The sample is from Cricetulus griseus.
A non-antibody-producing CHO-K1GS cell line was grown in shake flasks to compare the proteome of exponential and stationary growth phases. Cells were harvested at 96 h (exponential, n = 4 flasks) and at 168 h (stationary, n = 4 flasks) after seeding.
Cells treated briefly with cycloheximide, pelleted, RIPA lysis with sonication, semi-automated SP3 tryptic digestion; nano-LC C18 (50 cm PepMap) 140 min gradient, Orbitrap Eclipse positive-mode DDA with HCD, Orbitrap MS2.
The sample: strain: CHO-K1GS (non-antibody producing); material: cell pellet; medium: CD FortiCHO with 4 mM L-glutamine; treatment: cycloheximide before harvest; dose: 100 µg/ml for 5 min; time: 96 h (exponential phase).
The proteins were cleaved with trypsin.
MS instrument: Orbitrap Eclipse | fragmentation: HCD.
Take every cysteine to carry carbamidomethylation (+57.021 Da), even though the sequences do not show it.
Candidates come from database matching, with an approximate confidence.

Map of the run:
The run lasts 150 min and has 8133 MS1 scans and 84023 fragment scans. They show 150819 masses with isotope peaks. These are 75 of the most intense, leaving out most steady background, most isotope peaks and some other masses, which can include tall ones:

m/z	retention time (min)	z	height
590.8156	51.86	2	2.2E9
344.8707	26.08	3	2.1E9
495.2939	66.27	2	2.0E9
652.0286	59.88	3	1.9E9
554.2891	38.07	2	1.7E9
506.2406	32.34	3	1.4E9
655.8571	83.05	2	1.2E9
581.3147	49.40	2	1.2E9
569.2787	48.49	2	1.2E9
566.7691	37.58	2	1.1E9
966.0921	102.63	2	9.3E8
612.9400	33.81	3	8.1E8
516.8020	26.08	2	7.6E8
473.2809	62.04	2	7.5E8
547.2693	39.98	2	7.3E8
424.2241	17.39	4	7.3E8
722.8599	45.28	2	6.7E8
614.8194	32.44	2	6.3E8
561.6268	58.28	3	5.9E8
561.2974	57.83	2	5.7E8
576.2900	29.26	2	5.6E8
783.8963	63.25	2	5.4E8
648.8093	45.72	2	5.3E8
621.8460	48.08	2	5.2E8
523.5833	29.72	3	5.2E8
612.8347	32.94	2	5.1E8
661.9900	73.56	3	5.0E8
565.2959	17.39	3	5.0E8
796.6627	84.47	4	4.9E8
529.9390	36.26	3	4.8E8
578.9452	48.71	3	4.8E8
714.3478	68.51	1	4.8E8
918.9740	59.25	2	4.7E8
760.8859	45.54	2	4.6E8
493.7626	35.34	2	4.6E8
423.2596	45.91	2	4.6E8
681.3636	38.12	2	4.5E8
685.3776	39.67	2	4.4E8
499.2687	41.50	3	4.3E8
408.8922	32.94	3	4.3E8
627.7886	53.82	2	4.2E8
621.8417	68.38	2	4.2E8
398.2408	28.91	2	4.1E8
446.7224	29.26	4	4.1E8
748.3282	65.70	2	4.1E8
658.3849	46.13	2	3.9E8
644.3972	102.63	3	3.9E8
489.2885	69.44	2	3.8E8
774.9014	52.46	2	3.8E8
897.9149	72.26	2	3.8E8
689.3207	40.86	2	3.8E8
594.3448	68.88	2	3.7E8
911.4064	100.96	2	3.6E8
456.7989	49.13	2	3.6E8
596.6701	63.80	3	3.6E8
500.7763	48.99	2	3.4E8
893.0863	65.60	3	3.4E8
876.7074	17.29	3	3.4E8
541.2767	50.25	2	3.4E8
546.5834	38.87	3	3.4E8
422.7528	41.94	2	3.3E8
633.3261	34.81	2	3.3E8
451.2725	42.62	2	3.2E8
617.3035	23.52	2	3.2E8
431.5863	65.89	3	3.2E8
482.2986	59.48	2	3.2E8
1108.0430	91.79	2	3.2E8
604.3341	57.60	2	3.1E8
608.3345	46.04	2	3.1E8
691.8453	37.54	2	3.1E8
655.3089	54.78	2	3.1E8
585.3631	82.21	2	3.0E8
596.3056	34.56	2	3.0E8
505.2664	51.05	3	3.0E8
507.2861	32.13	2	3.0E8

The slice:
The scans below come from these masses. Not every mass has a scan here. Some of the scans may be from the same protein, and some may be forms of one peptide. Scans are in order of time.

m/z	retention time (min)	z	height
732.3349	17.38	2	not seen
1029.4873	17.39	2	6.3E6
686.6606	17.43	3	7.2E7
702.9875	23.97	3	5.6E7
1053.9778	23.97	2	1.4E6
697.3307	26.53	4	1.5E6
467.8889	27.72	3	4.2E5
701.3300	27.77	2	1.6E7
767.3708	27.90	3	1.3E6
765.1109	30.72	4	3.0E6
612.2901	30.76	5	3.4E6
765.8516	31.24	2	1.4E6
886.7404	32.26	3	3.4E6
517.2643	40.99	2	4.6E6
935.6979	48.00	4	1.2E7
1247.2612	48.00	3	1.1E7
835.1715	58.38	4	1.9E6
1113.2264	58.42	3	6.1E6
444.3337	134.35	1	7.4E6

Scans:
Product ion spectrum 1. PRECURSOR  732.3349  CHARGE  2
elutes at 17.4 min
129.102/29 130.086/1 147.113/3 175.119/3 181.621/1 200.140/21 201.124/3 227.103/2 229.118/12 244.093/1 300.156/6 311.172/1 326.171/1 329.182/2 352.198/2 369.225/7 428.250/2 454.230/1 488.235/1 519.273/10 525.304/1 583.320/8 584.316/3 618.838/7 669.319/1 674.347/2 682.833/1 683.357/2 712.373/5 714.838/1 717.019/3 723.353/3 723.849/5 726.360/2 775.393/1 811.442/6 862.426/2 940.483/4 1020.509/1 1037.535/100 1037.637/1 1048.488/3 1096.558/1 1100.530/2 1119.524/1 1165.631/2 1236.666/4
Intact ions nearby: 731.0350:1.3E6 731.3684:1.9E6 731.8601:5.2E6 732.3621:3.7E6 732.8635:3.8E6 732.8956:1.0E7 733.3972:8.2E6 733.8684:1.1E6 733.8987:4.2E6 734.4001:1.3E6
Ion assignments: 147.113 (y1) | 674.347 (y8) | 775.393 (y9) | 862.426 (y10) | 1048.488 (y12) | 1119.524 (y13) | 244.093 (b3) | 129.102 (y1-18) | 130.086 (y1-17) | 200.140 (y2-18) | 201.124 (y2-17) | 329.182 (y4-17)
Potential peptides:
1. AGDTAGESTGAAEGAAK: fairly confident
Protein: Brain abundant, membrane attached signal protein 1 (LOC113833947, A0A8C2LTY0)

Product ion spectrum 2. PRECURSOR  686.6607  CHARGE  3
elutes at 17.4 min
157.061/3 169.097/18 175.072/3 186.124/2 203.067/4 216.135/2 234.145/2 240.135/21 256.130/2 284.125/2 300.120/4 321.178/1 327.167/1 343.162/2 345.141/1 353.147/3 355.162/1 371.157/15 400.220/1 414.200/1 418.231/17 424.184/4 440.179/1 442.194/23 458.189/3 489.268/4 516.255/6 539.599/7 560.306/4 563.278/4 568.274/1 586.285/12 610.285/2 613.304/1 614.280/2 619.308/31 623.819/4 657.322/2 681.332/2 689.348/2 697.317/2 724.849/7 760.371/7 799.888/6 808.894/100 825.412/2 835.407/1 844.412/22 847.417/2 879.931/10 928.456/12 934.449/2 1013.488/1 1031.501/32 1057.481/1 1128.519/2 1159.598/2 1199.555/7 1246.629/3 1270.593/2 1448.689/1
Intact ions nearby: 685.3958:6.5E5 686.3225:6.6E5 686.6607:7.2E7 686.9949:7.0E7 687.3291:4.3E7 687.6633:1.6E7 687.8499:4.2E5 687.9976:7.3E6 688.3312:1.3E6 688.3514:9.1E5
Ion assignments: 234.145 (y2) | 321.178 (y3) | 418.231 (y4) | 489.268 (y5) | 560.306 (y6) | 689.348 (y7) | 847.417 (y9) | 934.449 (y10) | 1031.501 (y11) | 516.255 (y11^2+) | 1159.598 (y12) | 1246.629 (y13) | 623.819 (y13^2+) | 681.332 (y14^2+) | 1448.689 (y15) | 724.849 (y15^2+) | 808.894 (y17^2+) | 844.412 (y18^2+) | 879.931 (y19^2+) | 928.456 (y20^2+) | 619.308 (y20^3+) | 203.067 (b2) | 300.120 (b3) | 371.157 (b4) | 442.194 (b5) | 610.285 (b7) | 697.317 (b8) | 216.135 (y2-18) | 400.220 (y4-18) | 1013.488 (y11-18) | 799.888 (y17-18^2+) | 835.407 (y18-18^2+) | 353.147 (b4-18) | 424.184 (b5-18) | 175.072 (a2) | 343.162 (a4) | 414.200 (a5) | 169.097 (int(PA)) | 240.135 (int(PAA)) | 256.130 (int(PAS)) | 284.125 (int(DPA)) | 327.167 (int(APAS)) | 355.162 (int(DPAA)) | 458.189 (int(PASDS)) | 586.285 (int(PASDSK))
Potential peptides:
1. SDPAAPASDSKPSSAEAAPSSK: confident
Protein: Brain abundant, membrane attached signal protein 1 (LOC113833947, A0A8C2LTY0)

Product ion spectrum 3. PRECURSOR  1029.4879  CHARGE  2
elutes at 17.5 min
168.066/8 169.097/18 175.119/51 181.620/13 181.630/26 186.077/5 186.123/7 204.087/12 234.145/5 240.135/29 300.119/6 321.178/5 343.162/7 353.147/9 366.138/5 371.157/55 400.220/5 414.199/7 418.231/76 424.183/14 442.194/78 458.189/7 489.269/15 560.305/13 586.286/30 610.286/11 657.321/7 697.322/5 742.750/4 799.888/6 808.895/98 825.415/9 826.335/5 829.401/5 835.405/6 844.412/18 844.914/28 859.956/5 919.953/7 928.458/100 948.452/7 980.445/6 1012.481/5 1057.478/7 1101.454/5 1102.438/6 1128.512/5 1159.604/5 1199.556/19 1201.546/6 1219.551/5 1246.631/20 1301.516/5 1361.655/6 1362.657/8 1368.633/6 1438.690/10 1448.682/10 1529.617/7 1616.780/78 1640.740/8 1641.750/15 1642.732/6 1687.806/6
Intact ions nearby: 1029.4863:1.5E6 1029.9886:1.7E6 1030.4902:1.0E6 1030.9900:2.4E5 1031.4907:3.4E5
The same neutral mass as scan 2, at another charge and at about the same time. Recurring here: scan 2's y5, y6, y12, y13, y15, y17^2+, y18^2+ and y20^2+.
Ion assignments: 234.145 (y2) | 321.178 (y3) | 418.231 (y4) | 489.269 (y5) | 560.305 (y6) | 1159.604 (y12) | 1246.631 (y13) | 1361.655 (y14) | 1448.682 (y15) | 1616.780 (y17) | 808.895 (y17^2+) | 1687.806 (y18) | 844.412 (y18^2+) | 928.458 (y20^2+) | 300.119 (b3) | 371.157 (b4) | 442.194 (b5) | 610.286 (b7) | 697.322 (b8) | 1640.740 (b18) | 400.220 (y4-18) | 829.401 (y9-18) | 799.888 (y17-18^2+) | 835.405 (y18-18^2+) | 919.953 (y20-17^2+) | 353.147 (b4-18) | 424.183 (b5-18) | 343.162 (a4) | 414.199 (a5) | 169.097 (int(PA)) | 240.135 (int(PAA)) | 458.189 (int(PASDS)) | 586.286 (int(PASDSK)) | 844.914 (y18^2+ M+1) | 1362.657 (y14 M+1)
Potential peptides:
1. SDPAAPASDSKPSSAEAAPSSK: confident
Protein: Brain abundant, membrane attached signal protein 1 (LOC113833947, A0A8C2LTY0)

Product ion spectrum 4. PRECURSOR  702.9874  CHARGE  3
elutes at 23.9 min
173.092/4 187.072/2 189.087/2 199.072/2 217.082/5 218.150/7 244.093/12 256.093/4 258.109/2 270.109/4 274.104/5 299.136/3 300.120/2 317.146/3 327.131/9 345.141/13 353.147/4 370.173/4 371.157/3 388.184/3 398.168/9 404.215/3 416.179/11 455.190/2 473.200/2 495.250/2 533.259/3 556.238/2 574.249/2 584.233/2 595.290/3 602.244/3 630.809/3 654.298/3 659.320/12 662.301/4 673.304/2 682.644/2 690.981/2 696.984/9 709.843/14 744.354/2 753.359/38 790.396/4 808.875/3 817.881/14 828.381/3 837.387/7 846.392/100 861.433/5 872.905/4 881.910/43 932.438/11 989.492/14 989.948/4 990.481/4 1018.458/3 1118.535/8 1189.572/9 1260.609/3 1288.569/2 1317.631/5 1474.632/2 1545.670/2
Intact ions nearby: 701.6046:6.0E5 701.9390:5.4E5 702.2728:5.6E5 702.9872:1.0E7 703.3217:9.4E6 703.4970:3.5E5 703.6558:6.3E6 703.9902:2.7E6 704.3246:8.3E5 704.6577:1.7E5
Relative to scan 1, the neutral mass is about 643.29 Da heavier. Shared peaks include that scan's b3. Moved by the same mass: scan 1's y1 to 790.396 (y7 here), y8 to 1317.631 (y14 here).
Ion assignments: 218.150 (y2) | 404.215 (y4) | 533.259 (y5) | 662.301 (y6) | 790.396 (y7) | 861.433 (y8) | 989.492 (y10) | 495.250 (y10^2+) | 1118.535 (y11) | 1189.572 (y12) | 595.290 (y12^2+) | 1260.609 (y13) | 630.809 (y13^2+) | 1317.631 (y14) | 659.320 (y14^2+) | 709.843 (y15^2+) | 753.359 (y16^2+) | 817.881 (y17^2+) | 846.392 (y18^2+) | 881.910 (y19^2+) | 932.438 (y20^2+) | 989.948 (y21^2+) | 1018.458 (y22^2+) | 244.093 (b3) | 345.141 (b4) | 416.179 (b5) | 473.200 (b6) | 602.244 (b7) | 744.354 (y16-18^2+) | 808.875 (y17-18^2+) | 837.387 (y18-18^2+) | 872.905 (y19-18^2+) | 327.131 (b4-18) | 398.168 (b5-18) | 455.190 (b6-18) | 584.233 (b7-18) | 317.146 (a4) | 388.184 (a5) | 574.249 (a7) | 696.984 (precursor-18^3+) | 173.092 (int(TA)) | 187.072 (int(GE)) | 189.087 (int(ST)) | 199.072 (int(DT-18)) | 217.082 (int(DT)) | 256.093 (int(GDT-18)) | 258.109 (int(AGE)) | 274.104 (int(GDT))
Potential peptides:
1. AGDTAGESTGAAEGAAKEEGEAK: confident
Protein: Brain abundant, membrane attached signal protein 1 (LOC113833947, A0A8C2LTY0)

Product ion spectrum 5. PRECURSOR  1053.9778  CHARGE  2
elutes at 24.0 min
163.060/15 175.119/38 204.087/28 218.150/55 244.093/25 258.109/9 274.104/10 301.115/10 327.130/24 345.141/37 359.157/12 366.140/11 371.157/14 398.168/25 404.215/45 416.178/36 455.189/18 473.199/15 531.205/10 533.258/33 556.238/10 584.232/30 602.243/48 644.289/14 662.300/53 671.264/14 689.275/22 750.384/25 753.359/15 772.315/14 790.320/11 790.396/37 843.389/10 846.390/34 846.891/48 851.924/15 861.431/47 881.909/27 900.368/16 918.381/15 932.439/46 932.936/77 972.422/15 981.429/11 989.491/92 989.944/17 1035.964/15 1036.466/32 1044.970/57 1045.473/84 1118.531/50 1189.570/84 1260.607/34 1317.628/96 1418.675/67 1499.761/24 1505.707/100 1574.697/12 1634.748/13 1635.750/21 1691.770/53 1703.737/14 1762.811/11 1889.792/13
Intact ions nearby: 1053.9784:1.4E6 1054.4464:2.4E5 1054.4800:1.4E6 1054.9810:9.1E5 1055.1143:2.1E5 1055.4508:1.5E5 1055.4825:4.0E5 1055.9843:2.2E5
Same neutral mass as scan 4, in a different charge state and at about the same time. Recurring here: scan 4's y12, y13, y14, y16^2+, y18^2+, y19^2+, y20^2+ and y21^2+.
Ion assignments: 218.150 (y2) | 404.215 (y4) | 533.258 (y5) | 662.300 (y6) | 790.396 (y7) | 861.431 (y8) | 989.491 (y10) | 1118.531 (y11) | 1189.570 (y12) | 1260.607 (y13) | 1317.628 (y14) | 1418.675 (y15) | 1505.707 (y16) | 753.359 (y16^2+) | 1634.748 (y17) | 1691.770 (y18) | 846.390 (y18^2+) | 1762.811 (y19) | 881.909 (y19^2+) | 932.439 (y20^2+) | 989.944 (y21^2+) | 244.093 (b3) | 345.141 (b4) | 416.178 (b5) | 473.199 (b6) | 602.243 (b7) | 689.275 (b8) | 790.320 (b9) | 918.381 (b11) | 1574.697 (b18) | 1703.737 (b19) | 1889.792 (b21) | 644.289 (y6-18) | 981.429 (y21-17^2+) | 327.130 (b4-18) | 398.168 (b5-18) | 455.189 (b6-18) | 584.232 (b7-18) | 671.264 (b8-18) | 772.315 (b9-18) | 900.368 (b11-18) | 1044.970 (precursor-18^2+) | 258.109 (int(AGE)) | 274.104 (int(GDT)) | 359.157 (int(TAGE)) | 846.891 (y18^2+ M+1) | 932.936 (y20^2+ M+1) | 1045.473 (precursor-18^2+ M+1) | 1635.750 (y17 M+1)
Potential peptides:
1. AGDTAGESTGAAEGAAKEEGEAK: confident
Protein: Brain abundant, membrane attached signal protein 1 (LOC113833947, A0A8C2LTY0)

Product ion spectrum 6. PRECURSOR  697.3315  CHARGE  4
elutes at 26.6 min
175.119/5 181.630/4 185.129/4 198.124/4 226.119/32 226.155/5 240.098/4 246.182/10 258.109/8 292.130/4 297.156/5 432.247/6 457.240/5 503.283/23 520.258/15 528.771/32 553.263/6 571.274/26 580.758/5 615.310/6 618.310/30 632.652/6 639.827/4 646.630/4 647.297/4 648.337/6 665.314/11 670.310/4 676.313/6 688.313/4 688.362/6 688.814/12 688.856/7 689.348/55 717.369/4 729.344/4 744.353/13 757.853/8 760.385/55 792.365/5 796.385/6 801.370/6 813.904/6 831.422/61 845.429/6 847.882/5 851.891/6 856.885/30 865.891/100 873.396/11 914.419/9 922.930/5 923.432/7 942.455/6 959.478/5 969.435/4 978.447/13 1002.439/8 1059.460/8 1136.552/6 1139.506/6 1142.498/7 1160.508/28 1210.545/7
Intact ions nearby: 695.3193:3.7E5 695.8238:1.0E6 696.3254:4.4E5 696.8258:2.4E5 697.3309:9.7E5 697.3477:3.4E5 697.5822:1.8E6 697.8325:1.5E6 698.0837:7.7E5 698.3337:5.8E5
Ion assignments: 246.182 (y2) | 432.247 (y4) | 503.283 (y5) | 618.310 (y6) | 689.348 (y7) | 760.385 (y8) | 831.422 (y9) | 959.478 (y10) | 528.771 (y11^2+) | 813.904 (y16^2+) | 457.240 (b5) | 615.310 (b7) | 744.353 (b8) | 873.396 (b9) | 1002.439 (b10) | 1059.460 (b11) | 1160.508 (b12) | 580.758 (b12^2+) | 757.853 (b15^2+) | 801.370 (b16^2+) | 865.891 (b17^2+) | 914.419 (b18^2+) | 978.447 (b19^2+) | 676.313 (b20^3+) | 942.455 (y10-17) | 520.258 (y11-17^2+) | 792.365 (b16-18^2+) | 856.885 (b17-18^2+) | 969.435 (b19-18^2+) | 198.124 (int(PQ-28)) | 226.119 (int(PQ)) | 226.155 (int(PK)) | 240.098 (int(AEG-18)) | 258.109 (int(AEG)) | 297.156 (int(PQA)) | 571.274 (int(PKESE))
Potential peptides:
1. KAEGAGTEEEGTPKESEPQAAADAGEVK: confident
Protein: Brain abundant, membrane attached signal protein 1 (LOC113833947, A0A8C2LTY0)

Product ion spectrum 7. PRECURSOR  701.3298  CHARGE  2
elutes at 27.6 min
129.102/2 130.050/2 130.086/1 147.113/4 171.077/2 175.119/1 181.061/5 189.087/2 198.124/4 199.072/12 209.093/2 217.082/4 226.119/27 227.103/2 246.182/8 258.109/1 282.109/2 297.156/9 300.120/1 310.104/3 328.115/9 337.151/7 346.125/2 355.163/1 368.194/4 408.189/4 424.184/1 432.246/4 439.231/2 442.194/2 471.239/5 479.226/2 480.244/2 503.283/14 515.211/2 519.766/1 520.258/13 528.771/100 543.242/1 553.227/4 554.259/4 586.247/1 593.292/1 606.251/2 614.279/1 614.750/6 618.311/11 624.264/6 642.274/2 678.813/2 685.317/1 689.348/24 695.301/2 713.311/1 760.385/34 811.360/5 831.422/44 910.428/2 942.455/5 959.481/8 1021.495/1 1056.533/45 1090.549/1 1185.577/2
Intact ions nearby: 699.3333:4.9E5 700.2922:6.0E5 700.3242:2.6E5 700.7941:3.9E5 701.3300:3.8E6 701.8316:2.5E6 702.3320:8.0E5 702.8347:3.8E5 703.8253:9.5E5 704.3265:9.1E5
Against scan 6, the neutral mass is about 1384.65 Da lighter. Recurring here: scan 6's y4, y5, y6, y7, y8, y9, y10 and y11^2+.
Ion assignments: 147.113 (y1) | 246.182 (y2) | 432.246 (y4) | 503.283 (y5) | 618.311 (y6) | 689.348 (y7) | 760.385 (y8) | 831.422 (y9) | 959.481 (y10) | 480.244 (y10^2+) | 1056.533 (y11) | 528.771 (y11^2+) | 1185.577 (y12) | 593.292 (y12^2+) | 217.082 (b2) | 346.125 (b3) | 642.274 (b6) | 713.311 (b7) | 129.102 (y1-18) | 130.086 (y1-17) | 942.455 (y10-17) | 471.239 (y10-18^2+) | 519.766 (y11-18^2+) | 520.258 (y11-17^2+) | 199.072 (b2-18) | 328.115 (b3-18) | 553.227 (b5-18) | 624.264 (b6-18) | 695.301 (b7-18) | 189.087 (a2) | 614.279 (a6) | 685.317 (a7) | 198.124 (int(PQ-28)) | 209.093 (int(EP-18)) | 226.119 (int(PQ)) | 227.103 (int(EP)) | 258.109 (int(AAD)) | 297.156 (int(PQA)) | 337.151 (int(EPQ-18)) | 355.163 (int(EPQ)) | 368.194 (int(PQAA)) | 439.231 (int(PQAAA)) | 442.194 (int(SEPQ)) | 554.259 (int(PQAAAD))
Potential peptides:
1. ESEPQAAADAGEVK: confident
Protein: Brain abundant, membrane attached signal protein 1 (LOC113833947, A0A8C2LTY0)

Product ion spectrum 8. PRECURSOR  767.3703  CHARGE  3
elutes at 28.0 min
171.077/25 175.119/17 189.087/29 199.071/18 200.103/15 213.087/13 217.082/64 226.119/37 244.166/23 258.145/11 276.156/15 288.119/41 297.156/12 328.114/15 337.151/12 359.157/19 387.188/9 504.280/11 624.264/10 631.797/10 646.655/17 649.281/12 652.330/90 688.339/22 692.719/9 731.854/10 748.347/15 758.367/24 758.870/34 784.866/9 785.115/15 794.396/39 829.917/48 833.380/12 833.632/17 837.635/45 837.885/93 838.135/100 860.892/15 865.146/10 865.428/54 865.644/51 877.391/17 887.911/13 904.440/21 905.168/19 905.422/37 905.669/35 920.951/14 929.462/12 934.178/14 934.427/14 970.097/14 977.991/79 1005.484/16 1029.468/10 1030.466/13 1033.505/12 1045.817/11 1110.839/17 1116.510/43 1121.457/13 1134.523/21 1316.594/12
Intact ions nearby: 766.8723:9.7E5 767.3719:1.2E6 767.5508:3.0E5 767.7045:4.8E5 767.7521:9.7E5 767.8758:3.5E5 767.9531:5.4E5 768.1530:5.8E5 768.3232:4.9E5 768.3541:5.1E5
Against scan 7, the neutral mass is about 898.44 Da heavier. The peaks in common include scan 7's b2. Shifted by that mass, divided by the ion's charge: scan 7's y10^2+ to 929.462 (y18^2+ here), y11^2+ to 977.991 (y19^2+ here).
Ion assignments: 244.166 (y2) | 794.396 (y15^2+) | 829.917 (y16^2+) | 865.428 (y17^2+) | 929.462 (y18^2+) | 977.991 (y19^2+) | 652.330 (y19^3+) | 217.082 (b2) | 920.951 (y18-17^2+) | 1033.505 (y20-18^2+) | 199.071 (b2-18) | 328.114 (b3-18) | 624.264 (b6-18) | 189.087 (a2) | 288.119 (int(ESA)) | 297.156 (int(PQA)) | 387.188 (int(EEK))
Potential peptides:
1. ESEPQAAADAGEVKESAEEKPK: fairly confident
Protein: Brain abundant, membrane attached signal protein 1 (LOC113833947, A0A8C2LTY0)

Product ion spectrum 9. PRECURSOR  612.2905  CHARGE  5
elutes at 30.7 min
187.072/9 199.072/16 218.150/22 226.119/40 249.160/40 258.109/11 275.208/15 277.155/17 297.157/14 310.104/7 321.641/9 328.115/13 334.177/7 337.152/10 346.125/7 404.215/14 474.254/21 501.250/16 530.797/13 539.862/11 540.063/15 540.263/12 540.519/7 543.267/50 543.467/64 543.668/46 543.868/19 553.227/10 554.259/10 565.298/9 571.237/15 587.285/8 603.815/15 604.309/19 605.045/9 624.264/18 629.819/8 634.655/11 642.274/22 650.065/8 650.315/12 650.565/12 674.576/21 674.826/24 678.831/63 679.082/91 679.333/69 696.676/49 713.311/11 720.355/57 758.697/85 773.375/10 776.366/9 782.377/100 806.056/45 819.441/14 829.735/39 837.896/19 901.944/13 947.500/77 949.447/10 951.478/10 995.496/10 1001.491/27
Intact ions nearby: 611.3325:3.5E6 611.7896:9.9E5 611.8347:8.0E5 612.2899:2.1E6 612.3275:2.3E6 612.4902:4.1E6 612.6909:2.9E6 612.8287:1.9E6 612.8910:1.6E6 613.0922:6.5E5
Compared with scan 7, the neutral mass is about 1655.77 Da heavier. The peaks in common include that scan's b3, b6 and b7.
Ion assignments: 218.150 (y2) | 404.215 (y4) | 1001.491 (y10) | 501.250 (y10^2+) | 565.298 (y11^2+) | 629.819 (y12^2+) | 773.375 (y15^2+) | 837.896 (y16^2+) | 901.944 (y17^2+) | 951.478 (y18^2+) | 634.655 (y18^3+) | 696.676 (y20^3+) | 720.355 (y21^3+) | 758.697 (y22^3+) | 782.377 (y23^3+) | 806.056 (y24^3+) | 829.735 (y25^3+) | 543.267 (y27^5+) | 346.125 (b3) | 571.237 (b5) | 642.274 (b6) | 713.311 (b7) | 199.072 (b2-18) | 328.115 (b3-18) | 553.227 (b5-18) | 624.264 (b6-18) | 187.072 (int(AD)) | 226.119 (int(PQ)) | 258.109 (int(AAD)) | 297.157 (int(PQA)) | 554.259 (int(PQAAAD)) | 543.467 (y27^5+ M+1) | 543.668 (y27^5+ M+2) | 543.868 (y27^5+ M+3)
Potential peptides:
1. ESEPQAAADAGEVKESAEEKPKDAADGEAK: confident
Protein: Brain abundant, membrane attached signal protein 1 (LOC113833947, A0A8C2LTY0)
Further peaks fit a co-eluting peptide: YLGAMQVADKK, 2+, precursor 612.33. Ions: 275.208 (y2) | 277.155 (b2) | 334.177 (b3) | 819.441 (y7) | 947.500 (y9) | 949.447 (b9)

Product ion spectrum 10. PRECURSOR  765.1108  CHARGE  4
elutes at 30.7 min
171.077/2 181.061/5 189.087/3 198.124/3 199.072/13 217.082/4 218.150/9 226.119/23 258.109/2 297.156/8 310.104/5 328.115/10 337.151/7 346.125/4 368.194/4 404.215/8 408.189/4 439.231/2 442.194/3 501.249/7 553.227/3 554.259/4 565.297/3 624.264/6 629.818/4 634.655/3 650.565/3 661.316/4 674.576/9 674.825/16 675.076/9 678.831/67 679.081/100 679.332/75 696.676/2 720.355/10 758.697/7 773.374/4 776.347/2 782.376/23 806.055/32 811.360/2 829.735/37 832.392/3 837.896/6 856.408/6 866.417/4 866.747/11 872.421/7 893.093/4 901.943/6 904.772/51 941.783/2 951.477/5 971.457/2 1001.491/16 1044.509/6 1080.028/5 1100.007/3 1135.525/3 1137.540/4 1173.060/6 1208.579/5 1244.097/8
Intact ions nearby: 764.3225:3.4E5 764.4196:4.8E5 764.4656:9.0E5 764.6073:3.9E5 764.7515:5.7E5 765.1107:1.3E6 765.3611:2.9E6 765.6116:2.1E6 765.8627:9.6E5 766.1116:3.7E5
The same neutral mass as scan 9, in a different charge state and at about the same time. Recurring here: that scan's y18^2+, y18^3+, y20^3+, y21^3+, y22^3+, y23^3+, y24^3+ and y25^3+.
Ion assignments: 218.150 (y2) | 404.215 (y4) | 661.316 (y7) | 776.347 (y8) | 1001.491 (y10) | 501.249 (y10^2+) | 565.297 (y11^2+) | 629.818 (y12^2+) | 773.374 (y15^2+) | 837.896 (y16^2+) | 901.943 (y17^2+) | 951.477 (y18^2+) | 634.655 (y18^3+) | 1044.509 (y20^2+) | 696.676 (y20^3+) | 1080.028 (y21^2+) | 720.355 (y21^3+) | 1137.540 (y22^2+) | 758.697 (y22^3+) | 1173.060 (y23^2+) | 782.376 (y23^3+) | 1208.579 (y24^2+) | 806.055 (y24^3+) | 1244.097 (y25^2+) | 829.735 (y25^3+) | 872.421 (y26^3+) | 904.772 (y27^3+) | 678.831 (y27^4+) | 217.082 (b2) | 346.125 (b3) | 199.072 (b2-18) | 328.115 (b3-18) | 553.227 (b5-18) | 624.264 (b6-18) | 189.087 (a2) | 198.124 (int(PQ-28)) | 226.119 (int(PQ)) | 258.109 (int(AAD)) | 297.156 (int(PQA)) | 368.194 (int(PQAA)) | 439.231 (int(PQAAA)) | 442.194 (int(SEPQ)) | 554.259 (int(PQAAAD)) | 679.081 (y27^4+ M+1) | 679.332 (y27^4+ M+2)
Potential peptides:
1. ESEPQAAADAGEVKESAEEKPKDAADGEAK: confident
Protein: Brain abundant, membrane attached signal protein 1 (LOC113833947, A0A8C2LTY0)

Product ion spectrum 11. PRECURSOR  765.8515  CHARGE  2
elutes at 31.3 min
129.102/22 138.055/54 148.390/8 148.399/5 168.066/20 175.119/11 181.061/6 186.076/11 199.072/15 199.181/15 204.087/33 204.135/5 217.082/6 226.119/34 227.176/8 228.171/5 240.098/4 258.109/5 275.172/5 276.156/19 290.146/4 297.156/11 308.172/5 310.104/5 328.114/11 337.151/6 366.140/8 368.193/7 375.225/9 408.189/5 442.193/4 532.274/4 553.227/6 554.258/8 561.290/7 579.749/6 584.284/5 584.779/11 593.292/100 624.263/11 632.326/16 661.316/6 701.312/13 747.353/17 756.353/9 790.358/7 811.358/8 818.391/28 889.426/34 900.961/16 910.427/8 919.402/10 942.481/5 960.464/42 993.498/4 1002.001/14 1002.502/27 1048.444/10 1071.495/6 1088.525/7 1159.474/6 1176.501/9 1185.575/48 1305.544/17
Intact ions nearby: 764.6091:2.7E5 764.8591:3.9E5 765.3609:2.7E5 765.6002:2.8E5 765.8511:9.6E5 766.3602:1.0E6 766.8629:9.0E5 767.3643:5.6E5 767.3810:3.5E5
Against scan 7, this peptide measures about 129.04 Da heavier. The peaks in common include scan 7's b2. Shifted by that mass: scan 7's y1 to 276.156 (y2 here), y2 to 375.225 (y3 here), y4 to 561.290 (y5 here), y5 to 632.326 (y6 here), y6 to 747.353 (y7 here).
Ion assignments: 276.156 (y2) | 375.225 (y3) | 561.290 (y5) | 632.326 (y6) | 747.353 (y7) | 818.391 (y8) | 889.426 (y9) | 960.464 (y10) | 1088.525 (y11) | 1185.575 (y12) | 593.292 (y12^2+) | 217.082 (b2) | 1071.495 (y11-17) | 584.284 (y12-18^2+) | 584.779 (y12-17^2+) | 199.072 (b2-18) | 328.114 (b3-18) | 553.227 (b5-18) | 624.263 (b6-18) | 226.119 (int(PQ)) | 228.171 (int(VK)) | 258.109 (int(AAD)) | 297.156 (int(PQA)) | 368.193 (int(PQAA)) | 442.193 (int(SEPQ)) | 554.258 (int(PQAAAD))
Potential peptides:
1. ESEPQAAADAGEVKE: confident
Protein: Brain abundant, membrane attached signal protein 1 (LOC113833947, A0A8C2LTY0)

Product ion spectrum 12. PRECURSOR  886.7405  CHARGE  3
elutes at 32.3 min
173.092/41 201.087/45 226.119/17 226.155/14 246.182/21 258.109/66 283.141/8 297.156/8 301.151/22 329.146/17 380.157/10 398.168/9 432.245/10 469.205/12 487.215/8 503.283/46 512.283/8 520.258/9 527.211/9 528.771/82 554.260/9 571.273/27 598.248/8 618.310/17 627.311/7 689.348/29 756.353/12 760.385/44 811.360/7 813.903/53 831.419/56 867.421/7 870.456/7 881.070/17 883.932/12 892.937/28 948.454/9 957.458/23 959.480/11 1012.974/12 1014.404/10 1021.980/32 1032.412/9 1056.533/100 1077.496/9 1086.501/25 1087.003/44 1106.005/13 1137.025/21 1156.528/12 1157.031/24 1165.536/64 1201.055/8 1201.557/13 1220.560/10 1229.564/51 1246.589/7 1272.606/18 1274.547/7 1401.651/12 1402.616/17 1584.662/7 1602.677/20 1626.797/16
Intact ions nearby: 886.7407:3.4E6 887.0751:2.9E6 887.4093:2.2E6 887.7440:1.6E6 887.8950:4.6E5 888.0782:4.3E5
Relative to scan 6, the neutral mass is about 128.10 Da lighter. Recurring here: scan 6's y5, y6, y7, y8, y9, y10, y11^2+ and y16^2+. Shifted by that mass: scan 6's b5 to 329.146 (b4 here), b7 to 487.215 (b6 here), b12 to 1032.412 (b11 here).
Ion assignments: 246.182 (y2) | 432.245 (y4) | 503.283 (y5) | 618.310 (y6) | 689.348 (y7) | 760.385 (y8) | 831.419 (y9) | 959.480 (y10) | 1056.533 (y11) | 528.771 (y11^2+) | 1272.606 (y13) | 1401.651 (y14) | 1626.797 (y16) | 813.903 (y16^2+) | 892.937 (y18^2+) | 957.458 (y19^2+) | 1021.980 (y20^2+) | 1086.501 (y21^2+) | 1137.025 (y22^2+) | 1165.536 (y23^2+) | 1201.055 (y24^2+) | 1229.564 (y25^2+) | 201.087 (b2) | 258.109 (b3) | 329.146 (b4) | 487.215 (b6) | 1032.412 (b11) | 1602.677 (b16) | 520.258 (y11-17^2+) | 883.932 (y18-18^2+) | 948.454 (y19-18^2+) | 1012.974 (y20-18^2+) | 1077.496 (y21-18^2+) | 1156.528 (y23-18^2+) | 1157.031 (y23-17^2+) | 1220.560 (y25-18^2+) | 469.205 (b6-18) | 598.248 (b7-18) | 1014.404 (b11-18) | 1584.662 (b16-18) | 173.092 (a2) | 301.151 (a4) | 881.070 (precursor-17^3+) | 226.119 (int(PQ)) | 226.155 (int(PK)) | 297.156 (int(PQA)) | 554.260 (int(PQAAAD)) | 571.273 (int(PKESE)) | 1087.003 (y21^2+ M+1) | 1201.557 (y24^2+ M+1)
Potential peptides:
1. AEGAGTEEEGTPKESEPQAAADAGEVK: confident
Protein: Brain abundant, membrane attached signal protein 1 (LOC113833947, A0A8C2LTY0)

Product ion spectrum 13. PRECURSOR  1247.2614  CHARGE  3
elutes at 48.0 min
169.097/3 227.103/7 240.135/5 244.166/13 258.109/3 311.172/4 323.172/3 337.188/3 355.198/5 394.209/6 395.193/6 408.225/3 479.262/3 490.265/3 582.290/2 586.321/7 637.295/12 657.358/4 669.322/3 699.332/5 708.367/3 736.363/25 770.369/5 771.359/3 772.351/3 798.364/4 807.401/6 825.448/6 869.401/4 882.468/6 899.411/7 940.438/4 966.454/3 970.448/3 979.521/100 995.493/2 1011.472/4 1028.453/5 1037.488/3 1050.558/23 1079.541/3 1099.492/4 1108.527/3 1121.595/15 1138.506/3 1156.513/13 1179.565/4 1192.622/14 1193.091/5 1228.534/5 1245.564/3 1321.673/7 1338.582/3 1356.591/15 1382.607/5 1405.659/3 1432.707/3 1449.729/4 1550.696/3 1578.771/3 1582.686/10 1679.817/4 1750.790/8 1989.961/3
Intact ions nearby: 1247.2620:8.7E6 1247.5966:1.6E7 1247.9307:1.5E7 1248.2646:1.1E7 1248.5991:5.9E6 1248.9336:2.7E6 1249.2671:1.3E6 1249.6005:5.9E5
Ion assignments: 244.166 (y2) | 586.321 (y6) | 657.358 (y7) | 825.448 (y9) | 882.468 (y10) | 979.521 (y11) | 490.265 (y11^2+) | 1050.558 (y12) | 1121.595 (y13) | 1192.622 (y14) | 1321.673 (y15) | 1449.729 (y16) | 1578.771 (y17) | 1679.817 (y18) | 995.493 (y22^2+) | 1079.541 (y24^2+) | 771.359 (b7) | 899.411 (b9) | 970.448 (b10) | 1099.492 (b11) | 1228.534 (b12) | 1356.591 (b13) | 1582.686 (b15) | 1750.790 (b17) | 1432.707 (y16-17) | 1338.582 (b13-18) | 169.097 (int(PA)) | 227.103 (int(EP)) | 240.135 (int(APA)) | 258.109 (int(EQ)) | 311.172 (int(APAA)) | 323.172 (int(APGP)) | 337.188 (int(PAPA)) | 355.198 (int(PEK)) | 394.209 (int(PGPAA)) | 395.193 (int(PEPA)) | 408.225 (int(PAPAA)) | 479.262 (int(PAPAAA))
Potential peptides:
1. AEPEKSEGAAEEQPEPAPAAATEQEAAAPGPAAGGEVPK: confident
Protein: Brain abundant, membrane attached signal protein 1 (LOC113833947, A0A8C2LTY0)

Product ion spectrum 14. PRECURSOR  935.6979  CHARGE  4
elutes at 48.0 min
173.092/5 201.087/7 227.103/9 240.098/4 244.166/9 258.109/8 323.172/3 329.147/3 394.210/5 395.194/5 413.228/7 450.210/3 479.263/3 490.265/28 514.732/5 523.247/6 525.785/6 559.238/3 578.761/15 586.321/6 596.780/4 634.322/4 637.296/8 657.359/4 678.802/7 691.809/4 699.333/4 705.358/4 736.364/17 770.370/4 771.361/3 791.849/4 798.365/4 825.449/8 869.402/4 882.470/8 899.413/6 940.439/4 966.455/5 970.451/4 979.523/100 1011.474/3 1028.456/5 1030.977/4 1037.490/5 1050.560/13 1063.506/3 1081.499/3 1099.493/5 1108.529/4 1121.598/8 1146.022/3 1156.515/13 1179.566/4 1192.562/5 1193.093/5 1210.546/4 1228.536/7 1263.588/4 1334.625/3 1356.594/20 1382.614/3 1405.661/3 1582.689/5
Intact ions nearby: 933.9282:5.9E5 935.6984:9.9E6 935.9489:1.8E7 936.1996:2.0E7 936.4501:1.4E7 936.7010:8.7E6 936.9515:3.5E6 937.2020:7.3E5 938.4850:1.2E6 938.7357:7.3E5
Same neutral mass as scan 13, at another charge and at about the same time. Recurring here: scan 13's y6, y7, y9, y10, y11, y11^2+, y12 and y13.
Ion assignments: 244.166 (y2) | 586.321 (y6) | 657.359 (y7) | 825.449 (y9) | 413.228 (y9^2+) | 882.470 (y10) | 979.523 (y11) | 490.265 (y11^2+) | 1050.560 (y12) | 525.785 (y12^2+) | 1121.598 (y13) | 201.087 (b2) | 771.361 (b7) | 899.413 (b9) | 450.210 (b9^2+) | 970.451 (b10) | 1099.493 (b11) | 1228.536 (b12) | 1356.594 (b13) | 678.802 (b13^2+) | 1582.689 (b15) | 791.849 (b15^2+) | 1030.977 (b21^2+) | 1081.499 (b22^2+) | 1146.022 (b23^2+) | 173.092 (a2) | 227.103 (int(EP)) | 240.098 (int(EQ-18)) | 258.109 (int(EQ)) | 323.172 (int(APGP)) | 329.147 (int(QEA)) | 394.210 (int(PGPAA)) | 395.194 (int(PEPA)) | 479.263 (int(PAPAAA))
Potential peptides:
1. AEPEKSEGAAEEQPEPAPAAATEQEAAAPGPAAGGEVPK: confident
Protein: Brain abundant, membrane attached signal protein 1 (LOC113833947, A0A8C2LTY0)

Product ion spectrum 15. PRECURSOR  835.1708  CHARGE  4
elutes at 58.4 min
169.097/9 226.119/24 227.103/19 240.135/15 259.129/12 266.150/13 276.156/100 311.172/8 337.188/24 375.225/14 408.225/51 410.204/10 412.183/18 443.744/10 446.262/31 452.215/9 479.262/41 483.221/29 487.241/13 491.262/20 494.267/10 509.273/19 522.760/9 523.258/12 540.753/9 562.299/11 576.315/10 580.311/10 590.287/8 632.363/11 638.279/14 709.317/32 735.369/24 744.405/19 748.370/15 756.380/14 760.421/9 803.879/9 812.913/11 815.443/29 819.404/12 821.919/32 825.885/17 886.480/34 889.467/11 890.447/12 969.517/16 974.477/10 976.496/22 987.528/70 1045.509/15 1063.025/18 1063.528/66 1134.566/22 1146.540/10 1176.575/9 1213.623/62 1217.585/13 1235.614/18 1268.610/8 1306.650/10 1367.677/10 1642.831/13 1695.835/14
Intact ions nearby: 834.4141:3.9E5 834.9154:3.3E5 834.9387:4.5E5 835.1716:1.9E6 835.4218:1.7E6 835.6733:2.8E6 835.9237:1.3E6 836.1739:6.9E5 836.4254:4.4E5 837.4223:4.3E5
Ion assignments: 276.156 (y2) | 375.225 (y3) | 446.262 (y4) | 632.363 (y6) | 760.421 (y7) | 889.467 (y8) | 976.496 (y9) | 1063.528 (y10) | 1134.566 (y11) | 1235.614 (y12) | 1306.650 (y13) | 1642.831 (y17) | 821.919 (y17^2+) | 1063.025 (y22^2+) | 169.097 (b2) | 240.135 (b3) | 337.188 (b4) | 408.225 (b5) | 479.262 (b6) | 576.315 (b7) | 744.405 (b9) | 815.443 (b10) | 886.480 (b11) | 987.528 (b12) | 1213.623 (b14) | 1695.835 (b19) | 259.129 (y2-17) | 1045.509 (y10-18) | 523.258 (y10-18^2+) | 812.913 (y17-18^2+) | 969.517 (b12-18) | 226.119 (int(PQ)) | 227.103 (int(PE)) | 266.150 (int(PAP)) | 311.172 (int(APAA)) | 412.183 (int(EPQG)) | 452.215 (int(PEPQ)) | 483.221 (int(PQGEA)) | 509.273 (int(PPAAAT)) | 638.279 (int(PEPQGE))
Potential peptides:
1. APAPAAPPAAATPEPQGEAPPAAATASSEQSVAVKE: fairly confident
2. PAAPAAPPAAATPEPQGEAPPAAATASSEQSVAVKE: doubtful
Protein: Brain abundant, membrane attached signal protein 1 (LOC113833947, A0A8C2LTY0)

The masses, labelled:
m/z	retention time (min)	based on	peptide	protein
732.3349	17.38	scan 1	AGDTAGESTGAAEGAAK	Brain abundant, membrane attached signal protein 1 (A0A8C2LTY0)
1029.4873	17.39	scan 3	SDPAAPASDSKPSSAEAAPSSK	Brain abundant, membrane attached signal protein 1 (A0A8C2LTY0)
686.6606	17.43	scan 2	SDPAAPASDSKPSSAEAAPSSK	Brain abundant, membrane attached signal protein 1 (A0A8C2LTY0)
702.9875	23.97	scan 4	AGDTAGESTGAAEGAAKEEGEAK	Brain abundant, membrane attached signal protein 1 (A0A8C2LTY0)
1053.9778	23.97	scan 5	AGDTAGESTGAAEGAAKEEGEAK	Brain abundant, membrane attached signal protein 1 (A0A8C2LTY0)
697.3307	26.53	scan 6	KAEGAGTEEEGTPKESEPQAAADAGEVK	Brain abundant, membrane attached signal protein 1 (A0A8C2LTY0)
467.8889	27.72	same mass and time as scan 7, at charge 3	ESEPQAAADAGEVK	Brain abundant, membrane attached signal protein 1 (A0A8C2LTY0)
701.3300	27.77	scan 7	ESEPQAAADAGEVK	Brain abundant, membrane attached signal protein 1 (A0A8C2LTY0)
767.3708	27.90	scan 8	ESEPQAAADAGEVKESAEEKPK	Brain abundant, membrane attached signal protein 1 (A0A8C2LTY0)
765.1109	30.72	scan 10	ESEPQAAADAGEVKESAEEKPKDAADGEAK	Brain abundant, membrane attached signal protein 1 (A0A8C2LTY0)
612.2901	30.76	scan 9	ESEPQAAADAGEVKESAEEKPKDAADGEAK	Brain abundant, membrane attached signal protein 1 (A0A8C2LTY0)
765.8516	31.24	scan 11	ESEPQAAADAGEVKE	Brain abundant, membrane attached signal protein 1 (A0A8C2LTY0)
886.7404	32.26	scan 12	AEGAGTEEEGTPKESEPQAAADAGEVK	Brain abundant, membrane attached signal protein 1 (A0A8C2LTY0)
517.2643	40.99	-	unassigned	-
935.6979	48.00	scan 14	AEPEKSEGAAEEQPEPAPAAATEQEAAAPGPAAGGEVPK	Brain abundant, membrane attached signal protein 1 (A0A8C2LTY0)
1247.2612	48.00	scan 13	AEPEKSEGAAEEQPEPAPAAATEQEAAAPGPAAGGEVPK	Brain abundant, membrane attached signal protein 1 (A0A8C2LTY0)
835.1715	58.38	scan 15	APAPAAPPAAATPEPQGEAPPAAATASSEQSVAVKE	Brain abundant, membrane attached signal protein 1 (A0A8C2LTY0)
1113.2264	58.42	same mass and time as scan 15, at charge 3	APAPAAPPAAATPEPQGEAPPAAATASSEQSVAVKE	Brain abundant, membrane attached signal protein 1 (A0A8C2LTY0)
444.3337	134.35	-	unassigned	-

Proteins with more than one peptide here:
- Scans 1, 2, 3, 4, 5, 6, 7, 8, 9, 10, 11, 12, 13, 14 and 15: 11 peptides of Brain abundant, membrane attached signal protein 1 (LOC113833947, A0A8C2LTY0). These scans cover residues 25-68, 88-149, 161-182 and 197-232 of its 232 residues.